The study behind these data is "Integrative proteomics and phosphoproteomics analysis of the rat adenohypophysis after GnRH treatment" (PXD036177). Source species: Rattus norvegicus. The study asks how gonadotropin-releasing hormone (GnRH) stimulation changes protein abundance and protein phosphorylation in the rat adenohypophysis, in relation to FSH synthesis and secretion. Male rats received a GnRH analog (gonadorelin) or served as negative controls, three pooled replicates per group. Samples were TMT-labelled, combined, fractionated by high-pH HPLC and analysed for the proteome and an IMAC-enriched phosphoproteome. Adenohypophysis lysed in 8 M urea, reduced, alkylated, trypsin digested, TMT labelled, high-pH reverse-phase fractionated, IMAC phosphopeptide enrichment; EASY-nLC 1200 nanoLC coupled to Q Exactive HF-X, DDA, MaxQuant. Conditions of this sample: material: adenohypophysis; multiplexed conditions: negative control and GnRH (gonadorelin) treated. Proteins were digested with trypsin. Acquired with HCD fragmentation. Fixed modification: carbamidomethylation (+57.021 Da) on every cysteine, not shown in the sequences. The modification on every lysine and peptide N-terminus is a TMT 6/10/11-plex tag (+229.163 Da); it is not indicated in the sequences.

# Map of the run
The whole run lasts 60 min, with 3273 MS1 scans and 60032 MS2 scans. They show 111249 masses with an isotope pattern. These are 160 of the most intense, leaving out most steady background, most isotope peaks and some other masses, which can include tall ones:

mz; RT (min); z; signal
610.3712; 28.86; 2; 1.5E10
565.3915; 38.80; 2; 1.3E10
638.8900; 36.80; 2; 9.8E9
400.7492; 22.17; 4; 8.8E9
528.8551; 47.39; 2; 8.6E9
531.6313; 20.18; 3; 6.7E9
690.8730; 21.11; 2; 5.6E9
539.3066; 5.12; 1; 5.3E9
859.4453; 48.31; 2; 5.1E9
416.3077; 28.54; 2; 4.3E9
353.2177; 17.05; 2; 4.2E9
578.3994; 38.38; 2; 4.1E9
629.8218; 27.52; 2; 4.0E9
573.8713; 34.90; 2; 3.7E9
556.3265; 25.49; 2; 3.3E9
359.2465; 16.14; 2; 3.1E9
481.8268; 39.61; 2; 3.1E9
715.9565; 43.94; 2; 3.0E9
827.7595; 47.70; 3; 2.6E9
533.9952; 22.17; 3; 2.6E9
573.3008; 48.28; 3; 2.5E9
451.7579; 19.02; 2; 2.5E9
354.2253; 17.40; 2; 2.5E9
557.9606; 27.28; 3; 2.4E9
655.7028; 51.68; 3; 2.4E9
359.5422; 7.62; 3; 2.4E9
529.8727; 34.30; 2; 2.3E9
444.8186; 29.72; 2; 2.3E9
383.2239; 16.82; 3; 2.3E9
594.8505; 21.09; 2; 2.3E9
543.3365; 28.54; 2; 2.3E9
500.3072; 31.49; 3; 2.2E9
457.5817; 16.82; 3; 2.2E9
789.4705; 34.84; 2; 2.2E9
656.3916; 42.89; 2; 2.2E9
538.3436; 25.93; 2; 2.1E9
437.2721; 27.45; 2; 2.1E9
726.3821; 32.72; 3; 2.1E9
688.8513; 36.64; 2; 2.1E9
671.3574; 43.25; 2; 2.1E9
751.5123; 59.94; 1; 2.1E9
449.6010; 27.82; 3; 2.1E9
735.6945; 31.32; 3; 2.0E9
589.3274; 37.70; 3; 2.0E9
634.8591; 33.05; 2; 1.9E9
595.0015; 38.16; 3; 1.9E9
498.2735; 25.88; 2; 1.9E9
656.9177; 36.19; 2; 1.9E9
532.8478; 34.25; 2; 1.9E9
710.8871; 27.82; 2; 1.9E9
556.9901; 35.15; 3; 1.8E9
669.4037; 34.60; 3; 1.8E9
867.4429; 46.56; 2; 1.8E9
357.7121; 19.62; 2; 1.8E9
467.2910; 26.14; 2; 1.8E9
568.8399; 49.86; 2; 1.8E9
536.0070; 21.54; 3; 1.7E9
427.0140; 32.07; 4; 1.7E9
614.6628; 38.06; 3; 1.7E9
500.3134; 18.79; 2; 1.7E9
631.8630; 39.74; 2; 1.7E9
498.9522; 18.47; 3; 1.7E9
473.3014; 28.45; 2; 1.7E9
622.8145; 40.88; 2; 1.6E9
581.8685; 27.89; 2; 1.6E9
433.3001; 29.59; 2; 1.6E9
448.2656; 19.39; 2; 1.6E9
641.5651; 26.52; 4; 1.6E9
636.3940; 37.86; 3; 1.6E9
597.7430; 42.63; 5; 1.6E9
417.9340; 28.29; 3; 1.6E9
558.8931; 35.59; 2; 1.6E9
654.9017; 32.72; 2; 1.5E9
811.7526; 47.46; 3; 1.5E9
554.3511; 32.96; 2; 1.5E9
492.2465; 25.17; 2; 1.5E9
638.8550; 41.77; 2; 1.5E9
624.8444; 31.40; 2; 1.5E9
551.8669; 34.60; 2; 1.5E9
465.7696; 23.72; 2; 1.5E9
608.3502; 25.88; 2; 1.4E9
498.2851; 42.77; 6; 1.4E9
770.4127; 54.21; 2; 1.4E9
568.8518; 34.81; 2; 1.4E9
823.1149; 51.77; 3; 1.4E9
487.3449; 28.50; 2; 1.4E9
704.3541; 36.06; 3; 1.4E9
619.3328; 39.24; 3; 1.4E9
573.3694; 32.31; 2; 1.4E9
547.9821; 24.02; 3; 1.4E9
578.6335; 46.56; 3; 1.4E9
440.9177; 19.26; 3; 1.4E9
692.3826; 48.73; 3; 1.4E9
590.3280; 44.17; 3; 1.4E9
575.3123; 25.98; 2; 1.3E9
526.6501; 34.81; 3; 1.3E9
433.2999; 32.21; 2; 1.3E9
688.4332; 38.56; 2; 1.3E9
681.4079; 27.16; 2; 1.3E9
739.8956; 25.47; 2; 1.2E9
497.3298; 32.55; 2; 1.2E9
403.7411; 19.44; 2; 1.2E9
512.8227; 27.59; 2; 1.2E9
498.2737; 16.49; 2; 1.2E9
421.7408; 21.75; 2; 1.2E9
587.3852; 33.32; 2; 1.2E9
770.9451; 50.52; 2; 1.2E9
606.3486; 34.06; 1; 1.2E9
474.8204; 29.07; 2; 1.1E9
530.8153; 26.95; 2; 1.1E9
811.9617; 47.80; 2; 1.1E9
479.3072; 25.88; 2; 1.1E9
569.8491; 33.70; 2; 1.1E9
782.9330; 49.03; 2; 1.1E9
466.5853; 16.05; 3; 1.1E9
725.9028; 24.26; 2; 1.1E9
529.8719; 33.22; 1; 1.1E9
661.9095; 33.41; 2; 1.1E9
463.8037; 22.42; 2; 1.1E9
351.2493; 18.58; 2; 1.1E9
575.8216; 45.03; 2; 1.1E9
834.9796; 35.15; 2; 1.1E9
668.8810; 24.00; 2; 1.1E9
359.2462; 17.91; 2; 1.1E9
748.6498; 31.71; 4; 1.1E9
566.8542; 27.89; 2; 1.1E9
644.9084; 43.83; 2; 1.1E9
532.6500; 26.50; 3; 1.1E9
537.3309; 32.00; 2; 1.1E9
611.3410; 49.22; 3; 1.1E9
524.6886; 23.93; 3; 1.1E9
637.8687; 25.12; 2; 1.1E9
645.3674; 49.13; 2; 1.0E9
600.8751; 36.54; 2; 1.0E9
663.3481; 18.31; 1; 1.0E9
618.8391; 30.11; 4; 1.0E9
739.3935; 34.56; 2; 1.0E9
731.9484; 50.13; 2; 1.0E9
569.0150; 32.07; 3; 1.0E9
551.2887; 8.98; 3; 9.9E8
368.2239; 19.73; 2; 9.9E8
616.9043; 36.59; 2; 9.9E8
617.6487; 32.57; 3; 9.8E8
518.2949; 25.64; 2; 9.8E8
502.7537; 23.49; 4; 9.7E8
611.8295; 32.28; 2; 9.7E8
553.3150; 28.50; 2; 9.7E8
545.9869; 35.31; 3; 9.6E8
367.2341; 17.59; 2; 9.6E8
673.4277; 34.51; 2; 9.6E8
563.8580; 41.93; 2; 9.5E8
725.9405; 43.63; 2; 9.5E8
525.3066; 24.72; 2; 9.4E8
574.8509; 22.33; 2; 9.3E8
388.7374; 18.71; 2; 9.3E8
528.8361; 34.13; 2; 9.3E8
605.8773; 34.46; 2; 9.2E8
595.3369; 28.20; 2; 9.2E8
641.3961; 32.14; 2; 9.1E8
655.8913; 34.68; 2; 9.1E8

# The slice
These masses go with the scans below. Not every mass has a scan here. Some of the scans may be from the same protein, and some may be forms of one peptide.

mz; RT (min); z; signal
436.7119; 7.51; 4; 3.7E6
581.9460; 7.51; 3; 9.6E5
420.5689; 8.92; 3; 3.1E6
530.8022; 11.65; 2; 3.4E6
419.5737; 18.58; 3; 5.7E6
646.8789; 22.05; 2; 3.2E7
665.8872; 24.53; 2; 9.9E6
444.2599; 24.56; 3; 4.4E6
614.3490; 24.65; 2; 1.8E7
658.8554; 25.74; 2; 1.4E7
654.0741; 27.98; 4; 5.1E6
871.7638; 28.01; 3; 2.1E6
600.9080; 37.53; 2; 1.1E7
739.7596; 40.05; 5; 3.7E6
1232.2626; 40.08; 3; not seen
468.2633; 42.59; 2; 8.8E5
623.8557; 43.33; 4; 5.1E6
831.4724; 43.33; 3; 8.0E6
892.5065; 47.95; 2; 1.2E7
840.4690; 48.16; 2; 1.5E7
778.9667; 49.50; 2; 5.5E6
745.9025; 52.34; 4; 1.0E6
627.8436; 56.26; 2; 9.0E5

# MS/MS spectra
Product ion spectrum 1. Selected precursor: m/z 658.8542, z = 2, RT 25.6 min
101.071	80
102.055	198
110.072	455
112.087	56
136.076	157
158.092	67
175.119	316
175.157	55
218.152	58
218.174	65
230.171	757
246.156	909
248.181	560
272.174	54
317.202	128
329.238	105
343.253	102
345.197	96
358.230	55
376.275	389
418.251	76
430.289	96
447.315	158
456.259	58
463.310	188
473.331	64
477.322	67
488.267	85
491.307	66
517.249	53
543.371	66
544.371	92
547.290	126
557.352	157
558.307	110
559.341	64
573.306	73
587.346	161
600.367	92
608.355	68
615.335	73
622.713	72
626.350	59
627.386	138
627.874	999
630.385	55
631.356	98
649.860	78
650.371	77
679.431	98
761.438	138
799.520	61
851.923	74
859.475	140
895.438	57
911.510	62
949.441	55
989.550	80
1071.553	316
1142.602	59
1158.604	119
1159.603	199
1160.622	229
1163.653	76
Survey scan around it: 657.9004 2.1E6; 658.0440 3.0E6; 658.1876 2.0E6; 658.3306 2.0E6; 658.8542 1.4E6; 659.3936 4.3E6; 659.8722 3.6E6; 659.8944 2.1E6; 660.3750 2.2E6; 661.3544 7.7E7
Ion assignments: 175.119 is y1; 246.156 is y2; 317.202 is b1; 430.289 is b2; 543.371 is b3; 859.475 is b6; 1071.553 is b8; 158.092 is y1-17; 112.087 is imm R-17; 230.171 is tag ion
Sequence: SILDSNPDAR, 0.99
From: MTOR-associated protein MEAK7 (Meak7, A0ABK0LQB5)

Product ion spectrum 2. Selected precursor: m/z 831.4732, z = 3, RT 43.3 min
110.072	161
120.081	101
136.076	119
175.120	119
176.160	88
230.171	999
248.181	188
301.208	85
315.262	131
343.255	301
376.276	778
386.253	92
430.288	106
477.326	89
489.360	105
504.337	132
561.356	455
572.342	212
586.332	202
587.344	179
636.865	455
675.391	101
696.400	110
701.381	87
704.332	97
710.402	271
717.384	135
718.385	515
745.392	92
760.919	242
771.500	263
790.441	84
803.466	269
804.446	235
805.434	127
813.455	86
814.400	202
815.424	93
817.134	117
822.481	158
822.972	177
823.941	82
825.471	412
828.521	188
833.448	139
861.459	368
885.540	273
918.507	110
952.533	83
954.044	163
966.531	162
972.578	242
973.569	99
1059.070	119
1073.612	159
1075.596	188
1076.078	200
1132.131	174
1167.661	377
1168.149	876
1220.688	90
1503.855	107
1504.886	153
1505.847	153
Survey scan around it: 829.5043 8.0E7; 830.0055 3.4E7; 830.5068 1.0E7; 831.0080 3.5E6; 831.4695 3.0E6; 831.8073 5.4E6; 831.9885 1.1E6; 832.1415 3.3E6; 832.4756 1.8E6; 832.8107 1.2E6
Ion assignments: 376.276 is y1; 504.337 is y2; 561.356 is y3; 771.500 is y5; 386.253 is y5^2; 828.521 is y6; 885.540 is y7; 972.578 is y8; 1073.612 is y9; 1220.688 is y10; 918.507 is y13^2; 954.044 is y14^2; 1075.596 is y16^2; 343.255 is b1; 586.332 is b3; 572.342 is b6^2; 636.865 is b7^2; 710.402 is b8^2; 760.919 is b9^2; 804.446 is b10^2; 861.459 is b12^2; 966.531 is b14^2; 1059.070 is b16^2; 701.381 is b8-18^2; 823.941 is b11-18^2; 315.262 is a1; 825.471 is p-18^3; 120.081 is imm F; 230.171 is tag ion
Sequence: LNEAKEEFTSGGPLGQK, 0.99
From: Platelet-activating factor acetylhydrolase IB subunit alpha (Pafah1b1, P63004)

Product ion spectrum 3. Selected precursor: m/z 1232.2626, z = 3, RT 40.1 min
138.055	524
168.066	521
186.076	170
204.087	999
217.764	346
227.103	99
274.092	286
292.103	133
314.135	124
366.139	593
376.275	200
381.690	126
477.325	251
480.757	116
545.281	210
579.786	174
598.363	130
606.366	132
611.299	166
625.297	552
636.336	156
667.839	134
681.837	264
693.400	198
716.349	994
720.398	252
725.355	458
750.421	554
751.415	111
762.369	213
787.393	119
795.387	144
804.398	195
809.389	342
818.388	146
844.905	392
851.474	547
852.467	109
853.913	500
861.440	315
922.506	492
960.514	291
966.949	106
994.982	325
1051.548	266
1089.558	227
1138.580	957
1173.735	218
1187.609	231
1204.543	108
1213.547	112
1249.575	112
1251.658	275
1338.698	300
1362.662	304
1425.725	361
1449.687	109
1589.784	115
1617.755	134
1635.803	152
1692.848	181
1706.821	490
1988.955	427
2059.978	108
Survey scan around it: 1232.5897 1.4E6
Ion assignments: 376.275 is y1; 477.325 is y2; 606.366 is y3; 693.400 is y4; 750.421 is y5; 851.474 is y6; 922.506 is y7; 1051.548 is y8; 1138.580 is y9; 1251.658 is y10; 1338.698 is y11; 1425.725 is y12; 1988.955 is y17; 994.982 is y17^2; 2059.978 is y18; 762.369 is b4; 381.690 is b4^2; 861.440 is b5; 960.514 is b6; 480.757 is b6^2; 1089.558 is b7; 545.281 is b7^2; 1249.575 is b8; 625.297 is b8^2; 1362.662 is b9; 681.837 is b9^2; 1449.687 is b10; 725.355 is b10^2; 1635.803 is b11; 818.388 is b11^2; 1706.821 is b12; 853.913 is b12^2; 966.949 is b14^2; 716.349 is b10-18^2; 1617.755 is b11-18; 809.389 is b11-18^2; 844.905 is b12-18^2; 1213.547 is b19-18^2; 227.103 is int(PE); 314.135 is int(PES)
Sequence: EHEHVVECISWAPESSYSSISEATGSETK, 0.99
From: Platelet-activating factor acetylhydrolase IB subunit alpha (Pafah1b1, P63004)

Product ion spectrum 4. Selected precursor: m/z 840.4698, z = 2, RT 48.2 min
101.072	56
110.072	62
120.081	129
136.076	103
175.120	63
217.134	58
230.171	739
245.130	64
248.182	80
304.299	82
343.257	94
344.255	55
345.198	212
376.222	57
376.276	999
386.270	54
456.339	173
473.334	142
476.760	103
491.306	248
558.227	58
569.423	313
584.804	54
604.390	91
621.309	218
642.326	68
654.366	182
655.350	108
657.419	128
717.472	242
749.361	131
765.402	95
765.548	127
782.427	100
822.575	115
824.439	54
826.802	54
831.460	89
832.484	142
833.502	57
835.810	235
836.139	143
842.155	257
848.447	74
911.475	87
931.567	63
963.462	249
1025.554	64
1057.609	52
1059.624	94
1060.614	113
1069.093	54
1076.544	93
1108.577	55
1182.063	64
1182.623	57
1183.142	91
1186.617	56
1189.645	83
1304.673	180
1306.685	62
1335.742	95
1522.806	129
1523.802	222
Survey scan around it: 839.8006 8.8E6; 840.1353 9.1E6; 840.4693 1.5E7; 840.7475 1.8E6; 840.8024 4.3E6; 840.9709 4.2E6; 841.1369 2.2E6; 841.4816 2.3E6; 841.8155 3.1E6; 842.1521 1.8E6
Ion assignments: 376.276 is y1; 491.306 is y2; 604.390 is y3; 717.472 is y4; 832.484 is y5; 931.567 is y6; 1059.624 is y8; 1335.742 is y10; 345.198 is b1; 621.309 is b3; 749.361 is b5; 848.447 is b6; 963.462 is b7; 1076.544 is b8; 1189.645 is b9; 1304.673 is b10; 831.460 is p-18^2; 120.081 is imm F; 230.171 is tag ion
Sequence: DFEGAVDLLDK, 0.99
From: Exocyst complex component 8 (Exoc8, O54924)
Probably mixed in: LILPVGPAGGNQM(ox)LEQYDK (3+), giving 456.339 is b2; 569.423 is b3; 654.366 is y3; 765.548 is b5; 782.427 is y4; 911.475 is y5

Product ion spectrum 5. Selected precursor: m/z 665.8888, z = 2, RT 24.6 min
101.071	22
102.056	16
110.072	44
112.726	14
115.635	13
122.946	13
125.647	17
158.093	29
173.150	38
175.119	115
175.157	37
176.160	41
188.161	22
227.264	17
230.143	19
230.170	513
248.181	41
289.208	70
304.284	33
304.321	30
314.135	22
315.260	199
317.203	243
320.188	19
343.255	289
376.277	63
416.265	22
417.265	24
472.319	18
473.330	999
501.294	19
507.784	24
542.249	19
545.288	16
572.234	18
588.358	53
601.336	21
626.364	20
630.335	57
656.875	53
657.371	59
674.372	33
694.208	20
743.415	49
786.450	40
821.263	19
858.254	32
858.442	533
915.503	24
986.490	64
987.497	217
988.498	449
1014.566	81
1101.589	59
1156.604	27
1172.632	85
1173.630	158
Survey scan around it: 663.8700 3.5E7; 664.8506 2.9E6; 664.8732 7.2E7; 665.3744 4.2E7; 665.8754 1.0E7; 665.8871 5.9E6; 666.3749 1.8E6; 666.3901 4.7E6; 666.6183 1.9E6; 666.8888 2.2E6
Ion assignments: 376.277 is y1; 473.330 is y2; 588.358 is y3; 1014.566 is y7; 507.784 is y7^2; 317.203 is b1; 630.335 is b4; 743.415 is b5; 858.442 is b6; 289.208 is a1; 656.875 is p-18^2; 657.371 is p-17^2; 314.135 is int(PSE); 542.249 is int(PSEID); 102.056 is imm E; 230.170 is tag ion
Sequence: SPSEIDPK, 0.98
From: Constitutive coactivator of peroxisome proliferator-activated receptor gamma (Fam120b, A0A0G2K8J8)

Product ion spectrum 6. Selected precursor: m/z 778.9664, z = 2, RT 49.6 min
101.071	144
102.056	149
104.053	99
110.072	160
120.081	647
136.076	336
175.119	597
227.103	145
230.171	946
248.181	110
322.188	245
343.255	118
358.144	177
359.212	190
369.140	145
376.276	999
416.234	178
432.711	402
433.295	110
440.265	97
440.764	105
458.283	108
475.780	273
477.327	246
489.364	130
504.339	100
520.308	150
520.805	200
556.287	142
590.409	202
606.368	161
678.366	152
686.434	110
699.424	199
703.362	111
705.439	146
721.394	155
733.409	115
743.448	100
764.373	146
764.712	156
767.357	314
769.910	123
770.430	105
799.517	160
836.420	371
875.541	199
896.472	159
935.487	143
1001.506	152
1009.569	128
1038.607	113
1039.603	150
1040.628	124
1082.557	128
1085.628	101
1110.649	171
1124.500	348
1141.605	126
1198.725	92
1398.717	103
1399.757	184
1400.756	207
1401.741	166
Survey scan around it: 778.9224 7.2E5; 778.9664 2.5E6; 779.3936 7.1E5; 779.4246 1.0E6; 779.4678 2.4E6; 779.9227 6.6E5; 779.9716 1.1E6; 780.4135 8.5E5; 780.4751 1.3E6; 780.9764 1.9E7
Ion assignments: 175.119 is y1; 1085.628 is y9; 1198.725 is y10; 359.212 is b1; 686.434 is b4; 799.517 is b5; 101.071 is imm Q; 102.056 is imm E; 230.171 is tag ion
Sequence: ELTLLLQQVDR, 0.90
From: Mitogen-activated protein kinase kinase kinase 11 (Map3k11, Q66HA1)

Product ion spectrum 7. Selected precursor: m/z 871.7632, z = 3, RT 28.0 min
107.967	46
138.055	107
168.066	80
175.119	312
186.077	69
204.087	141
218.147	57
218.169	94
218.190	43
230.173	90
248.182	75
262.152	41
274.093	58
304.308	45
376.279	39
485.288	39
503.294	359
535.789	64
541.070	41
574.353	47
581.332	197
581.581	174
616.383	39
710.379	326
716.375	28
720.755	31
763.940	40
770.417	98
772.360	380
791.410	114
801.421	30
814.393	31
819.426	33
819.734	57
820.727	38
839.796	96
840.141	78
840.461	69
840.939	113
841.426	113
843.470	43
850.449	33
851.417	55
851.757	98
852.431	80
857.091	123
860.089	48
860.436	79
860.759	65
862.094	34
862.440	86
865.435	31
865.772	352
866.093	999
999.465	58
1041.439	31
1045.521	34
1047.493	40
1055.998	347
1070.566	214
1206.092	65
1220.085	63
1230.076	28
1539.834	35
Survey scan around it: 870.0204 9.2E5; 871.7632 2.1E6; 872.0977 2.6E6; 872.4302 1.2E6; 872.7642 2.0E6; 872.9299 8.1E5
Ion assignments: none made
Sequence: unassigned

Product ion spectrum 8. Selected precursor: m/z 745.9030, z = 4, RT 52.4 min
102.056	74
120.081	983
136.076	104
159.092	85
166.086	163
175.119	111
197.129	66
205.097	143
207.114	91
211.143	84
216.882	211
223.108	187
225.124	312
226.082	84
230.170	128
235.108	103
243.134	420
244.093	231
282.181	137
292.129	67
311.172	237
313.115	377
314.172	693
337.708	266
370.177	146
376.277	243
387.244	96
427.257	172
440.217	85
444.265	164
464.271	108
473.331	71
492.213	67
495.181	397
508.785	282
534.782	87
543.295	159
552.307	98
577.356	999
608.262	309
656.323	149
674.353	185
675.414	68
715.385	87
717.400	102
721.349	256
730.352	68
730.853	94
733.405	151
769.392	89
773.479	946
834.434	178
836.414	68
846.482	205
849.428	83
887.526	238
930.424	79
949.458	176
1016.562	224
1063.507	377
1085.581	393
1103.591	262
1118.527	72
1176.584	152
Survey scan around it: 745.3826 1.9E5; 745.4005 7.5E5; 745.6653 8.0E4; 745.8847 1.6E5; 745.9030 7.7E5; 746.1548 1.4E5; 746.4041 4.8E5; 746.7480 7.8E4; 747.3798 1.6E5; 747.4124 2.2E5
Ion assignments: 175.119 is y1; 930.424 is y10; 1118.527 is y12; 730.352 is y17^2; 733.405 is b5; 846.482 is b6; 440.217 is y5-17; 721.349 is y17-18^2; 715.385 is b5-18; 102.056 is imm E; 230.170 is tag ion; 730.853 is y17^2 iso1
Sequence: SSLESIPLALLPAAAAGASTGEDTAGAGPR, 0.60; alternatively something else, 0.40
From: Exocyst complex component 8 (Exoc8, O54924), if the peptide is right

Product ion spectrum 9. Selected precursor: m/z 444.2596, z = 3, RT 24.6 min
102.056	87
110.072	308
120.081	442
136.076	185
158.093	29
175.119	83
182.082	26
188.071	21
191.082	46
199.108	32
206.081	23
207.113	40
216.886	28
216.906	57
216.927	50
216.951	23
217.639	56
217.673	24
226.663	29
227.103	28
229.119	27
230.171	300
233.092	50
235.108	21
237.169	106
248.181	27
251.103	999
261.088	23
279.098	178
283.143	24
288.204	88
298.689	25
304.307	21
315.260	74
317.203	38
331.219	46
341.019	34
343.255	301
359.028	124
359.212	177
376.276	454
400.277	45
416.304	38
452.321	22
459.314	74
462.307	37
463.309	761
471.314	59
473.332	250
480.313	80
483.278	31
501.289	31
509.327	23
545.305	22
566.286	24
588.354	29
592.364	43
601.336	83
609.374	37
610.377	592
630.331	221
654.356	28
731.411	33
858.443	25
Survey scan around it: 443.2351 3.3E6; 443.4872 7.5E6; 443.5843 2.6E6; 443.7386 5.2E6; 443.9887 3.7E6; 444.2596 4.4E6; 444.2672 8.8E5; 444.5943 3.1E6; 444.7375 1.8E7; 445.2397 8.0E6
Same neutral mass as scan 5, at another charge and at about the same time. Shared peaks include that scan's b1, b4, b6, y1, y2 and y3.
Ion assignments: 376.276 is y1; 473.332 is y2; 237.169 is y2^2; 588.354 is y3; 317.203 is b1; 501.289 is b3; 630.331 is b4; 858.443 is b6; 483.278 is b3-18; 102.056 is imm E; 230.171 is tag ion
Sequence: SPSEIDPK, 0.99
From: Constitutive coactivator of peroxisome proliferator-activated receptor gamma (Fam120b, A0A0G2K8J8)

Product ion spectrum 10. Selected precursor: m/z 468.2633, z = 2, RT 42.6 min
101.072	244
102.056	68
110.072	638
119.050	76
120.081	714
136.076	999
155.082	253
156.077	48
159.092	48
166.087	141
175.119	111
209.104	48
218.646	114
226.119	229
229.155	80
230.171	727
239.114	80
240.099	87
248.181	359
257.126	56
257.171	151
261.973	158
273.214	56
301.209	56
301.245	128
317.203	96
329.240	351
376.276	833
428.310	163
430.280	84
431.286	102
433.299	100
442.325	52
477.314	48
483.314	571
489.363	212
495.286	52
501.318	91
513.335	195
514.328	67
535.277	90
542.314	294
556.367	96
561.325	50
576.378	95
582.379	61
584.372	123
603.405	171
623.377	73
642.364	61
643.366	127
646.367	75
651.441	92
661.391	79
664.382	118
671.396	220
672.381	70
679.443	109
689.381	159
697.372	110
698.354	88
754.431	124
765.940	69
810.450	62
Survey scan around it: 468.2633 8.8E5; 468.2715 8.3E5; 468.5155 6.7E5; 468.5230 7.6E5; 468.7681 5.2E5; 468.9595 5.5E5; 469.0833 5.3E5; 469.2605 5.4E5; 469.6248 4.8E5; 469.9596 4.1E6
Ion assignments: none made
Sequence: unknown

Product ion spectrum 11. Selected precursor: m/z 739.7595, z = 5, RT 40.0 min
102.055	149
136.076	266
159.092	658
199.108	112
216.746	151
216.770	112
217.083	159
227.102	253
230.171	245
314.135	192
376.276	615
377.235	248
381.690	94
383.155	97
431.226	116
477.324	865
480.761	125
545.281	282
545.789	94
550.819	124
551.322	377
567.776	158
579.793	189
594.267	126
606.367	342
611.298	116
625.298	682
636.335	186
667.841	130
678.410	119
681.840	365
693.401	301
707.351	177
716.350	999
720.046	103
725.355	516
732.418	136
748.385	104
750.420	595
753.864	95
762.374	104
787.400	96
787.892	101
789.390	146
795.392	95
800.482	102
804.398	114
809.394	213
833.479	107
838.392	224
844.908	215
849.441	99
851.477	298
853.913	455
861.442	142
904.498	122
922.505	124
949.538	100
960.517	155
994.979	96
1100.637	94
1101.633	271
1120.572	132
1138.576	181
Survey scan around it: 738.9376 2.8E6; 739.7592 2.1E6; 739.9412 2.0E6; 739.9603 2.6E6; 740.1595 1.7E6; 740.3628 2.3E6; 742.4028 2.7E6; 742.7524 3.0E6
The same neutral mass as scan 3, at another charge and at about the same time. Shared peaks include scan 3's y2, y3, y4, y5, y6, y7, y9 and y17^2.
Ion assignments: 376.276 is y1; 477.324 is y2; 606.367 is y3; 693.401 is y4; 750.420 is y5; 851.477 is y6; 922.505 is y7; 1138.576 is y9; 994.979 is y17^2; 762.374 is b4; 381.690 is b4^2; 861.442 is b5; 431.226 is b5^2; 960.517 is b6; 480.761 is b6^2; 545.281 is b7^2; 625.298 is b8^2; 681.840 is b9^2; 725.355 is b10^2; 853.913 is b12^2; 732.418 is y5-18; 904.498 is y7-18; 1120.572 is y9-18; 716.350 is b10-18^2; 809.394 is b11-18^2; 844.908 is b12-18^2; 199.108 is int(PE-28); 217.083 is int(ES); 227.102 is int(PE); 314.135 is int(PES); 102.055 is imm E; 136.076 is imm Y; 159.092 is imm W; 230.171 is tag ion
Sequence: EHEHVVECISWAPESSYSSISEATGSETK, 0.99
From: Platelet-activating factor acetylhydrolase IB subunit alpha (Pafah1b1, P63004)

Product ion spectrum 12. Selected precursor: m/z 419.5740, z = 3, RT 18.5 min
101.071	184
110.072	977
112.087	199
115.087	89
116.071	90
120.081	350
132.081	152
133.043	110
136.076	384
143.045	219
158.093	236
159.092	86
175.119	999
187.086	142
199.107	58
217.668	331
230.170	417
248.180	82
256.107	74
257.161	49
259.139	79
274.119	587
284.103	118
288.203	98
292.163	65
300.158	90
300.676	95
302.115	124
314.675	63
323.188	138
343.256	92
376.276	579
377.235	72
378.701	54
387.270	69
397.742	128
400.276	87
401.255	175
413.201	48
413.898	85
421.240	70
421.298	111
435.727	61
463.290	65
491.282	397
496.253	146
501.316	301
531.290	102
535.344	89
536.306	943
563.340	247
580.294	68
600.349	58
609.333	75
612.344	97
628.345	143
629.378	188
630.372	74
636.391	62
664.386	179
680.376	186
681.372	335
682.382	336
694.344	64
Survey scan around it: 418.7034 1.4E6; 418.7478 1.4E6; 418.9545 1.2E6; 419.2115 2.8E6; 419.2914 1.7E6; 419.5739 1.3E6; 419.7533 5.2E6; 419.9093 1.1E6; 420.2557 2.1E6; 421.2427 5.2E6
Ion assignments: 175.119 is y1; 387.270 is y3; 501.316 is y4; 629.378 is y5; 377.235 is b1; 491.282 is b2; 628.345 is b3; 314.675 is b3^2; 378.701 is b4^2; 435.727 is b5^2; 158.093 is y1-17; 257.161 is y2-17; 612.344 is y5-17; 463.290 is a2; 600.349 is a3; 413.898 is p-17^3; 101.071 is imm Q; 110.072 is imm H; 112.087 is imm R-17; 120.081 is imm F; 230.170 is tag ion
Sequence: FNHQNIVR, 0.99
From: Tyrosine-protein kinase receptor (Alk, F1LRZ0)

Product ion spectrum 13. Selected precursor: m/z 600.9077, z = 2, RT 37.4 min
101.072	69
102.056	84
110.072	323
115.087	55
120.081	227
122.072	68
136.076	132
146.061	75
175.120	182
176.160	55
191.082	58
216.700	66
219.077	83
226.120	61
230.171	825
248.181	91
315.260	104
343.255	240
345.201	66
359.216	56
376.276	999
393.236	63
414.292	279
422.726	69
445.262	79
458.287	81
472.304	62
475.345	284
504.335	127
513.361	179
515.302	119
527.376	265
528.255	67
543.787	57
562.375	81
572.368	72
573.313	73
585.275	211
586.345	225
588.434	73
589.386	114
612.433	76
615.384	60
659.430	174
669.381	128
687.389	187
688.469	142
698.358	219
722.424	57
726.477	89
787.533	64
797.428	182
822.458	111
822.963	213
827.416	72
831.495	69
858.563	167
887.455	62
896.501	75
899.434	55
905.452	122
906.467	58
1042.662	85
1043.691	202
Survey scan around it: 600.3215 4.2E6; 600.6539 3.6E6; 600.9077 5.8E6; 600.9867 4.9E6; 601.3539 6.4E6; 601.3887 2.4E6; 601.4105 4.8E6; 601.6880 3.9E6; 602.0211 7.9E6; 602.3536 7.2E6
Ion assignments: 376.276 is y1; 475.345 is y2; 589.386 is y3; 787.533 is y5; 858.563 is y6; 343.255 is b1; 414.292 is b2; 513.361 is b3; 612.433 is b4; 726.477 is b5; 572.368 is y3-17; 315.260 is a1; 230.171 is tag ion
Sequence: LAVVNVK, 0.98
From: Exocyst complex component 8 (Exoc8, O54924)

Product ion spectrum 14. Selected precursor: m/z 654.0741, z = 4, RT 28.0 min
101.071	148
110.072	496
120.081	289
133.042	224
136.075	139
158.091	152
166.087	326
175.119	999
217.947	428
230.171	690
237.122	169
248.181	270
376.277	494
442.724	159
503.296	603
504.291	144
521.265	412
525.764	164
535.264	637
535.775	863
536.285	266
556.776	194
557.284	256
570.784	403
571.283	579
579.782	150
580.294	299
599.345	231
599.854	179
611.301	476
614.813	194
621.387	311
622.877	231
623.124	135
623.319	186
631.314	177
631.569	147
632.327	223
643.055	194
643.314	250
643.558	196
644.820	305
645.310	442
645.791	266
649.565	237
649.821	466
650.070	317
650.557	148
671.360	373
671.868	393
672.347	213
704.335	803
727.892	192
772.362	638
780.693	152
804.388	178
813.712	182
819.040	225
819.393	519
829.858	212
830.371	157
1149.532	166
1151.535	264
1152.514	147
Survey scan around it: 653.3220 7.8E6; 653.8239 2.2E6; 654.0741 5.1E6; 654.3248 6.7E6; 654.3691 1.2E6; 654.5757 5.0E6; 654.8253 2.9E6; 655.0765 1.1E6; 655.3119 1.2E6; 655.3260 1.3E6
Ion assignments: 175.119 is y1; 503.296 is y4; 772.362 is y14^2; 829.858 is y15^2; 535.775 is b7^2; 614.813 is b9^2; 671.360 is b10^2; 727.892 is b11^2; 158.091 is y1-17; 599.345 is b3-17; 649.565 is p-18^4; 649.821 is p-17^4; 101.071 is imm Q; 133.042 is imm C(cam); 230.171 is tag ion; 650.070 is p-17^4 iso1; 671.868 is b10^2 iso1
Sequence: MVRPNQDGTLIASCSNDQTVR with a sodium ion in place of a proton (+21.982 Da); the site is not settled, 0.40; alternatively something else, 0.60
From: Platelet-activating factor acetylhydrolase IB subunit alpha (Pafah1b1, P63004), if the peptide is right

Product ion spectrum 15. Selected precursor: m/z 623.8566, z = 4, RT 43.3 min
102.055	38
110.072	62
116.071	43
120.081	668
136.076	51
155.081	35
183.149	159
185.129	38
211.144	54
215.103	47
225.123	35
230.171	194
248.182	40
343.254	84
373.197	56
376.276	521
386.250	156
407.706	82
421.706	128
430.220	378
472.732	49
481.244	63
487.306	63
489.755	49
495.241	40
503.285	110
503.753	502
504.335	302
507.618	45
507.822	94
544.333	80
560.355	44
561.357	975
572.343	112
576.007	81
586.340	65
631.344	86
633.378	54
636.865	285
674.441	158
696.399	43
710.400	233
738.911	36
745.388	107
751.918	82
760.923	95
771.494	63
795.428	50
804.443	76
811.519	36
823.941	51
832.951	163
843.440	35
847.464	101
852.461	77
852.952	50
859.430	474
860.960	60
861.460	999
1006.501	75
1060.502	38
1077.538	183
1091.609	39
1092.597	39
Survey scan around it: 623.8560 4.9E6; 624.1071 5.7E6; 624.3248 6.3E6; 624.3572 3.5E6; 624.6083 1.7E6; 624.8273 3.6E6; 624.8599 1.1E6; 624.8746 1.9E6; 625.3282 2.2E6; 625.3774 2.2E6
The same neutral mass as scan 2, in a different charge state and at about the same time. The peaks in common include that scan's b9^2, b10^2, b12^2, y1, y2, y3, y5 and y5^2.
Ion assignments: 376.276 is y1; 504.335 is y2; 561.357 is y3; 674.441 is y4; 771.494 is y5; 386.250 is y5^2; 343.254 is b1; 586.340 is b3; 507.822 is b5^2; 572.343 is b6^2; 636.865 is b7^2; 710.400 is b8^2; 760.923 is b9^2; 804.443 is b10^2; 832.951 is b11^2; 861.460 is b12^2; 487.306 is y2-17; 544.333 is y3-17; 751.918 is b9-18^2; 795.428 is b10-18^2; 823.941 is b11-18^2; 852.461 is b12-18^2; 852.952 is b12-17^2; 155.081 is int(GP); 183.149 is int(PL-28); 211.144 is int(PL); 102.055 is imm E; 120.081 is imm F; 230.171 is tag ion
Sequence: LNEAKEEFTSGGPLGQK, 0.99
From: Platelet-activating factor acetylhydrolase IB subunit alpha (Pafah1b1, P63004)

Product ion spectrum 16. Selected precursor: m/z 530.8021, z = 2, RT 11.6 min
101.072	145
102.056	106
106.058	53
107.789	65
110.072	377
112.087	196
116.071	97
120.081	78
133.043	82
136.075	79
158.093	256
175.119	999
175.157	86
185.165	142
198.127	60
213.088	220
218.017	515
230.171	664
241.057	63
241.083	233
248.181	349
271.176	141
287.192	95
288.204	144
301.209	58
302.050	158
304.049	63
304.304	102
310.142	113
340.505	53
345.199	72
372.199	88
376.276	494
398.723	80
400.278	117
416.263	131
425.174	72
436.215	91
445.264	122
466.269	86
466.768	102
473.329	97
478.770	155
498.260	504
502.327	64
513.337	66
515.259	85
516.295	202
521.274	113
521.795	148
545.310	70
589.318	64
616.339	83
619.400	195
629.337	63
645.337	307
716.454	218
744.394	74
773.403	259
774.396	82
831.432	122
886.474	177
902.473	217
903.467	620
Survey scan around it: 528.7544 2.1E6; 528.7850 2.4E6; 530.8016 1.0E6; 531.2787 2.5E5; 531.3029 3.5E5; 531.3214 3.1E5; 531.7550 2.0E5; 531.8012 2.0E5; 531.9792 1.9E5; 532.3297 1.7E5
Ion assignments: 175.119 is y1; 288.204 is y2; 416.263 is y3; 545.310 is y4; 616.339 is y5; 744.394 is y6; 445.264 is b2; 516.295 is b3; 645.337 is b4; 773.403 is b5; 886.474 is b6; 158.093 is y1-17; 271.176 is y2-17; 521.795 is p-18^2; 101.072 is imm Q; 102.056 is imm E; 112.087 is imm R-17; 230.171 is tag ion
Sequence: SQAEQLR, 0.99
From: Mitogen-activated protein kinase kinase kinase 11 (Map3k11, Q66HA1)

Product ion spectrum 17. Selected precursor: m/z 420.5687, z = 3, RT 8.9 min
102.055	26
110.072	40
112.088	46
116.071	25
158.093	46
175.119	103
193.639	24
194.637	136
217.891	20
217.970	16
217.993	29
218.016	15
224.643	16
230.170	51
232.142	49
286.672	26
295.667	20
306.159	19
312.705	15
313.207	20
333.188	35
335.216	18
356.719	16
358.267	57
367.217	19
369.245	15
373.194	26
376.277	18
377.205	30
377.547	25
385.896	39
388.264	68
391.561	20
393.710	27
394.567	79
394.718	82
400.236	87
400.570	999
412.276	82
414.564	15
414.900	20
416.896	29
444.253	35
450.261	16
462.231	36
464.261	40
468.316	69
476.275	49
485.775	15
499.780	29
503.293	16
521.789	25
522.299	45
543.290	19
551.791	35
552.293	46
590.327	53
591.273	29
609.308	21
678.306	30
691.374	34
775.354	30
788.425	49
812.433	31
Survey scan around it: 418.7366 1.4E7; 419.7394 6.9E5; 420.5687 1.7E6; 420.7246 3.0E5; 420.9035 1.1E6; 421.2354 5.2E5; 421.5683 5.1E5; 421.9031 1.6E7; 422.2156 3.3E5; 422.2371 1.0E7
Ion assignments: 175.119 is y1; 333.188 is y3; 462.231 is y4; 591.273 is y5; 678.306 is y6; 775.354 is y7; 193.639 is b1^2; 335.216 is b4^2; 464.261 is b6^2; 499.780 is b7^2; 543.290 is b8^2; 158.093 is y1-17; 468.316 is b2-17; 414.564 is p-18^3; 102.055 is imm E; 112.088 is imm R-17; 230.170 is tag ion; 414.900 is p-18^3 iso1
Sequence: RVPSEEASR, 0.99
From: Tyrosine-protein kinase receptor (Alk, F1LRZ0)

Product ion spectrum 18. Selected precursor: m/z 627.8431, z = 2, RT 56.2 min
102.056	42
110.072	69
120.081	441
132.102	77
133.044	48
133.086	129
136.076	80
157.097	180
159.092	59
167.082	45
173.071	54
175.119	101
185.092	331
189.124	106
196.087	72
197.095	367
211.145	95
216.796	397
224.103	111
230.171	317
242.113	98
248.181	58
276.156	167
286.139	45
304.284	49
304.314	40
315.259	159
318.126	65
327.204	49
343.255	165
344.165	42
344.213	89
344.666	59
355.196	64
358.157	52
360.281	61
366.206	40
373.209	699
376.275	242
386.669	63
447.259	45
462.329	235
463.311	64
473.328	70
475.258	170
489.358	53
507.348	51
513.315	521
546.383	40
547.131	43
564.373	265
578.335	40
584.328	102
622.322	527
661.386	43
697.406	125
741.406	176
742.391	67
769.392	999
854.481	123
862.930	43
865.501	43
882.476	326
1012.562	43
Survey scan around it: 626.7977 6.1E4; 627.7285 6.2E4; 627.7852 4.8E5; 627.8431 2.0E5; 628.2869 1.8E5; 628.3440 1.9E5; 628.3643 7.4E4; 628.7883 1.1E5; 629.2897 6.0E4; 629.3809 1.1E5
Ion assignments: 132.102 is y1; 189.124 is y2; 276.156 is y3; 373.209 is y4; 344.213 is b1; 475.258 is b2; 622.322 is b3; 769.392 is b4; 882.476 is b5; 355.196 is y4-18; 447.259 is a2; 854.481 is a5; 224.103 is int(PSG-18); 242.113 is int(PSG); 120.081 is imm F; 230.171 is tag ion
Sequence: NMFFIPSGL, 0.99
From: Constitutive coactivator of peroxisome proliferator-activated receptor gamma (Fam120b, A0A0G2K8J8)

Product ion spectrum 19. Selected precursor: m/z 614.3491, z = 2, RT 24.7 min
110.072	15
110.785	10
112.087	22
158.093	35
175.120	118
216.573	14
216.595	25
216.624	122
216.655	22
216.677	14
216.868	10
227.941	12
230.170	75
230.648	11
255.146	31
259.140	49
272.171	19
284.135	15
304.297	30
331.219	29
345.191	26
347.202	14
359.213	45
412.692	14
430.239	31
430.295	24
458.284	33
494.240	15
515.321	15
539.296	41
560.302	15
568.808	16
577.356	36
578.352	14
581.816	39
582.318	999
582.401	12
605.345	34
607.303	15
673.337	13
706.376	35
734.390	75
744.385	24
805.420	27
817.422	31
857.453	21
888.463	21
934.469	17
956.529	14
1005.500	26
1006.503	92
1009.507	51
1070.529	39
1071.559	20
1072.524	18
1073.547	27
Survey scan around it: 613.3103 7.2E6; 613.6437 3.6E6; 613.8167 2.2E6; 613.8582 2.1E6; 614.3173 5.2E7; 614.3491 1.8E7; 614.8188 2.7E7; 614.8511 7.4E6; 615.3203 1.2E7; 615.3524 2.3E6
Ion assignments: 175.120 is y1; 272.171 is y2; 345.191 is b1; 673.337 is b4; 744.385 is b5; 857.453 is b6; 956.529 is b7; 158.093 is y1-17; 255.146 is y2-17; 605.345 is p-18^2; 112.087 is imm R-17; 230.170 is tag ion
Sequence: DAQEALVPR, 0.90
From: Transcription elongation factor A like 5 (Tceal5, M0RDJ7)

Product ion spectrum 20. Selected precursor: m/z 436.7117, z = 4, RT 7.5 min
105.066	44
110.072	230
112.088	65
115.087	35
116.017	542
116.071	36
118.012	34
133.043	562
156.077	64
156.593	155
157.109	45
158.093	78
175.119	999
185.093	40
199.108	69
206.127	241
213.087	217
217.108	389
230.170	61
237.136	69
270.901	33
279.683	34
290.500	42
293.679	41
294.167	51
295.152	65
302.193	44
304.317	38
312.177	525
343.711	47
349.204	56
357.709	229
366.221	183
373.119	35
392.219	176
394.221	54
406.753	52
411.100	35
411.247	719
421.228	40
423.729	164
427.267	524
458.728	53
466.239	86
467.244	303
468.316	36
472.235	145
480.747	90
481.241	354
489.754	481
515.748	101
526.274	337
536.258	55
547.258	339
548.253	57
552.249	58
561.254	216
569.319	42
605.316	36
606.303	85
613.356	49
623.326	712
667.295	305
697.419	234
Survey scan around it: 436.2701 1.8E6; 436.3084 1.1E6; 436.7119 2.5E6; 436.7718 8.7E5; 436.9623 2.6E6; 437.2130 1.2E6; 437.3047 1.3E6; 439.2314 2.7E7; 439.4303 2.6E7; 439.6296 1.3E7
Ion assignments: 175.119 is y1; 312.177 is y2; 156.593 is y2^2; 411.247 is y3; 206.127 is y3^2; 526.274 is y4; 623.326 is y5; 293.679 is b3^2; 357.709 is b4^2; 481.241 is b6^2; 561.254 is b7^2; 667.295 is b9^2; 157.109 is y1-18; 158.093 is y1-17; 294.167 is y2-18; 295.152 is y2-17; 394.221 is y3-17; 605.316 is y5-18; 606.303 is y5-17; 569.319 is b3-17; 472.235 is b6-18^2; 552.249 is b7-18^2; 185.093 is int(PD-28); 213.087 is int(PD); 237.136 is int(VH); 373.119 is int(CPD); 110.072 is imm H; 112.088 is imm R-17; 133.043 is imm C(cam); 230.170 is tag ion
Sequence: RAEQCSCPDVHR, 0.99
From: Similar to RPE-spondin (Predicted) (Sbspon, A6JFC0)

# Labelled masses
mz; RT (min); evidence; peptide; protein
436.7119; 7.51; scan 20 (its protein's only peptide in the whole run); RAEQCSCPDVHR; Sbspon (rests on one peptide)
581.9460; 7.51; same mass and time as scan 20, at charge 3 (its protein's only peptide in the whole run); RAEQCSCPDVHR; Sbspon (rests on one peptide)
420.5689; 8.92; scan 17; RVPSEEASR; Alk
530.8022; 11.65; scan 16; SQAEQLR; Map3k11
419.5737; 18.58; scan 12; FNHQNIVR; Alk
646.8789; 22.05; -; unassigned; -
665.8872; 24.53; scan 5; SPSEIDPK; Fam120b
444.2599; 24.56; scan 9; SPSEIDPK; Fam120b
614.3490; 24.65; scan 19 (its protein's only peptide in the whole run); DAQEALVPR; Tceal5 (rests on one peptide)
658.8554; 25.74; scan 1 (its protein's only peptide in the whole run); SILDSNPDAR; Meak7 (rests on one peptide)
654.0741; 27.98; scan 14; MVRPNQDGTLIASCSNDQTVR and a sodium ion in place of a proton (+21.982 Da), position not fixed by the fragments (only a guess); Pafah1b1, if the peptide is right
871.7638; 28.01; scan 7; unassigned; -
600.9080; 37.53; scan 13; LAVVNVK; Exoc8
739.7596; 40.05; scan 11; EHEHVVECISWAPESSYSSISEATGSETK; Pafah1b1
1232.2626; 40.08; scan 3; EHEHVVECISWAPESSYSSISEATGSETK; Pafah1b1
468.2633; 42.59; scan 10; unassigned; -
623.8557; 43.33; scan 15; LNEAKEEFTSGGPLGQK; Pafah1b1
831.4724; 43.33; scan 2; LNEAKEEFTSGGPLGQK; Pafah1b1
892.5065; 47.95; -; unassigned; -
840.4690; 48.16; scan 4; DFEGAVDLLDK; Exoc8
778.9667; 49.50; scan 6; ELTLLLQQVDR; Map3k11
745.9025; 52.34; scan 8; SSLESIPLALLPAAAAGASTGEDTAGAGPR (uncertain); Exoc8, if the peptide is right
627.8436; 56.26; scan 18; NMFFIPSGL; Fam120b

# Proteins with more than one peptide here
- Scans 2, 3, 11 and 15: 2 peptides of Platelet-activating factor acetylhydrolase IB subunit alpha (Pafah1b1, P63004). These scans cover residues 72-88 and 274-302 of its 410 residues. Scan 14 may belong here too.
- Scans 4 and 13: 2 peptides of Exocyst complex component 8 (Exoc8, O54924). These scans cover residues 227-233 and 343-353 of its 716 residues. Scan 8 may belong here too.
- Scans 5, 9 and 18: 2 peptides of Constitutive coactivator of peroxisome proliferator-activated receptor gamma (Fam120b, A0A0G2K8J8). These scans cover residues 129-137 and 410-417 of its 789 residues.
- Scans 6 and 16: 2 peptides of Mitogen-activated protein kinase kinase kinase 11 (Map3k11, Q66HA1). These scans cover residues 434-440 and 457-467 of its 850 residues.
- Scans 12 and 17: 2 peptides of Tyrosine-protein kinase receptor (Alk, F1LRZ0). These scans cover residues 296-304 and 1178-1185 of its 1617 residues.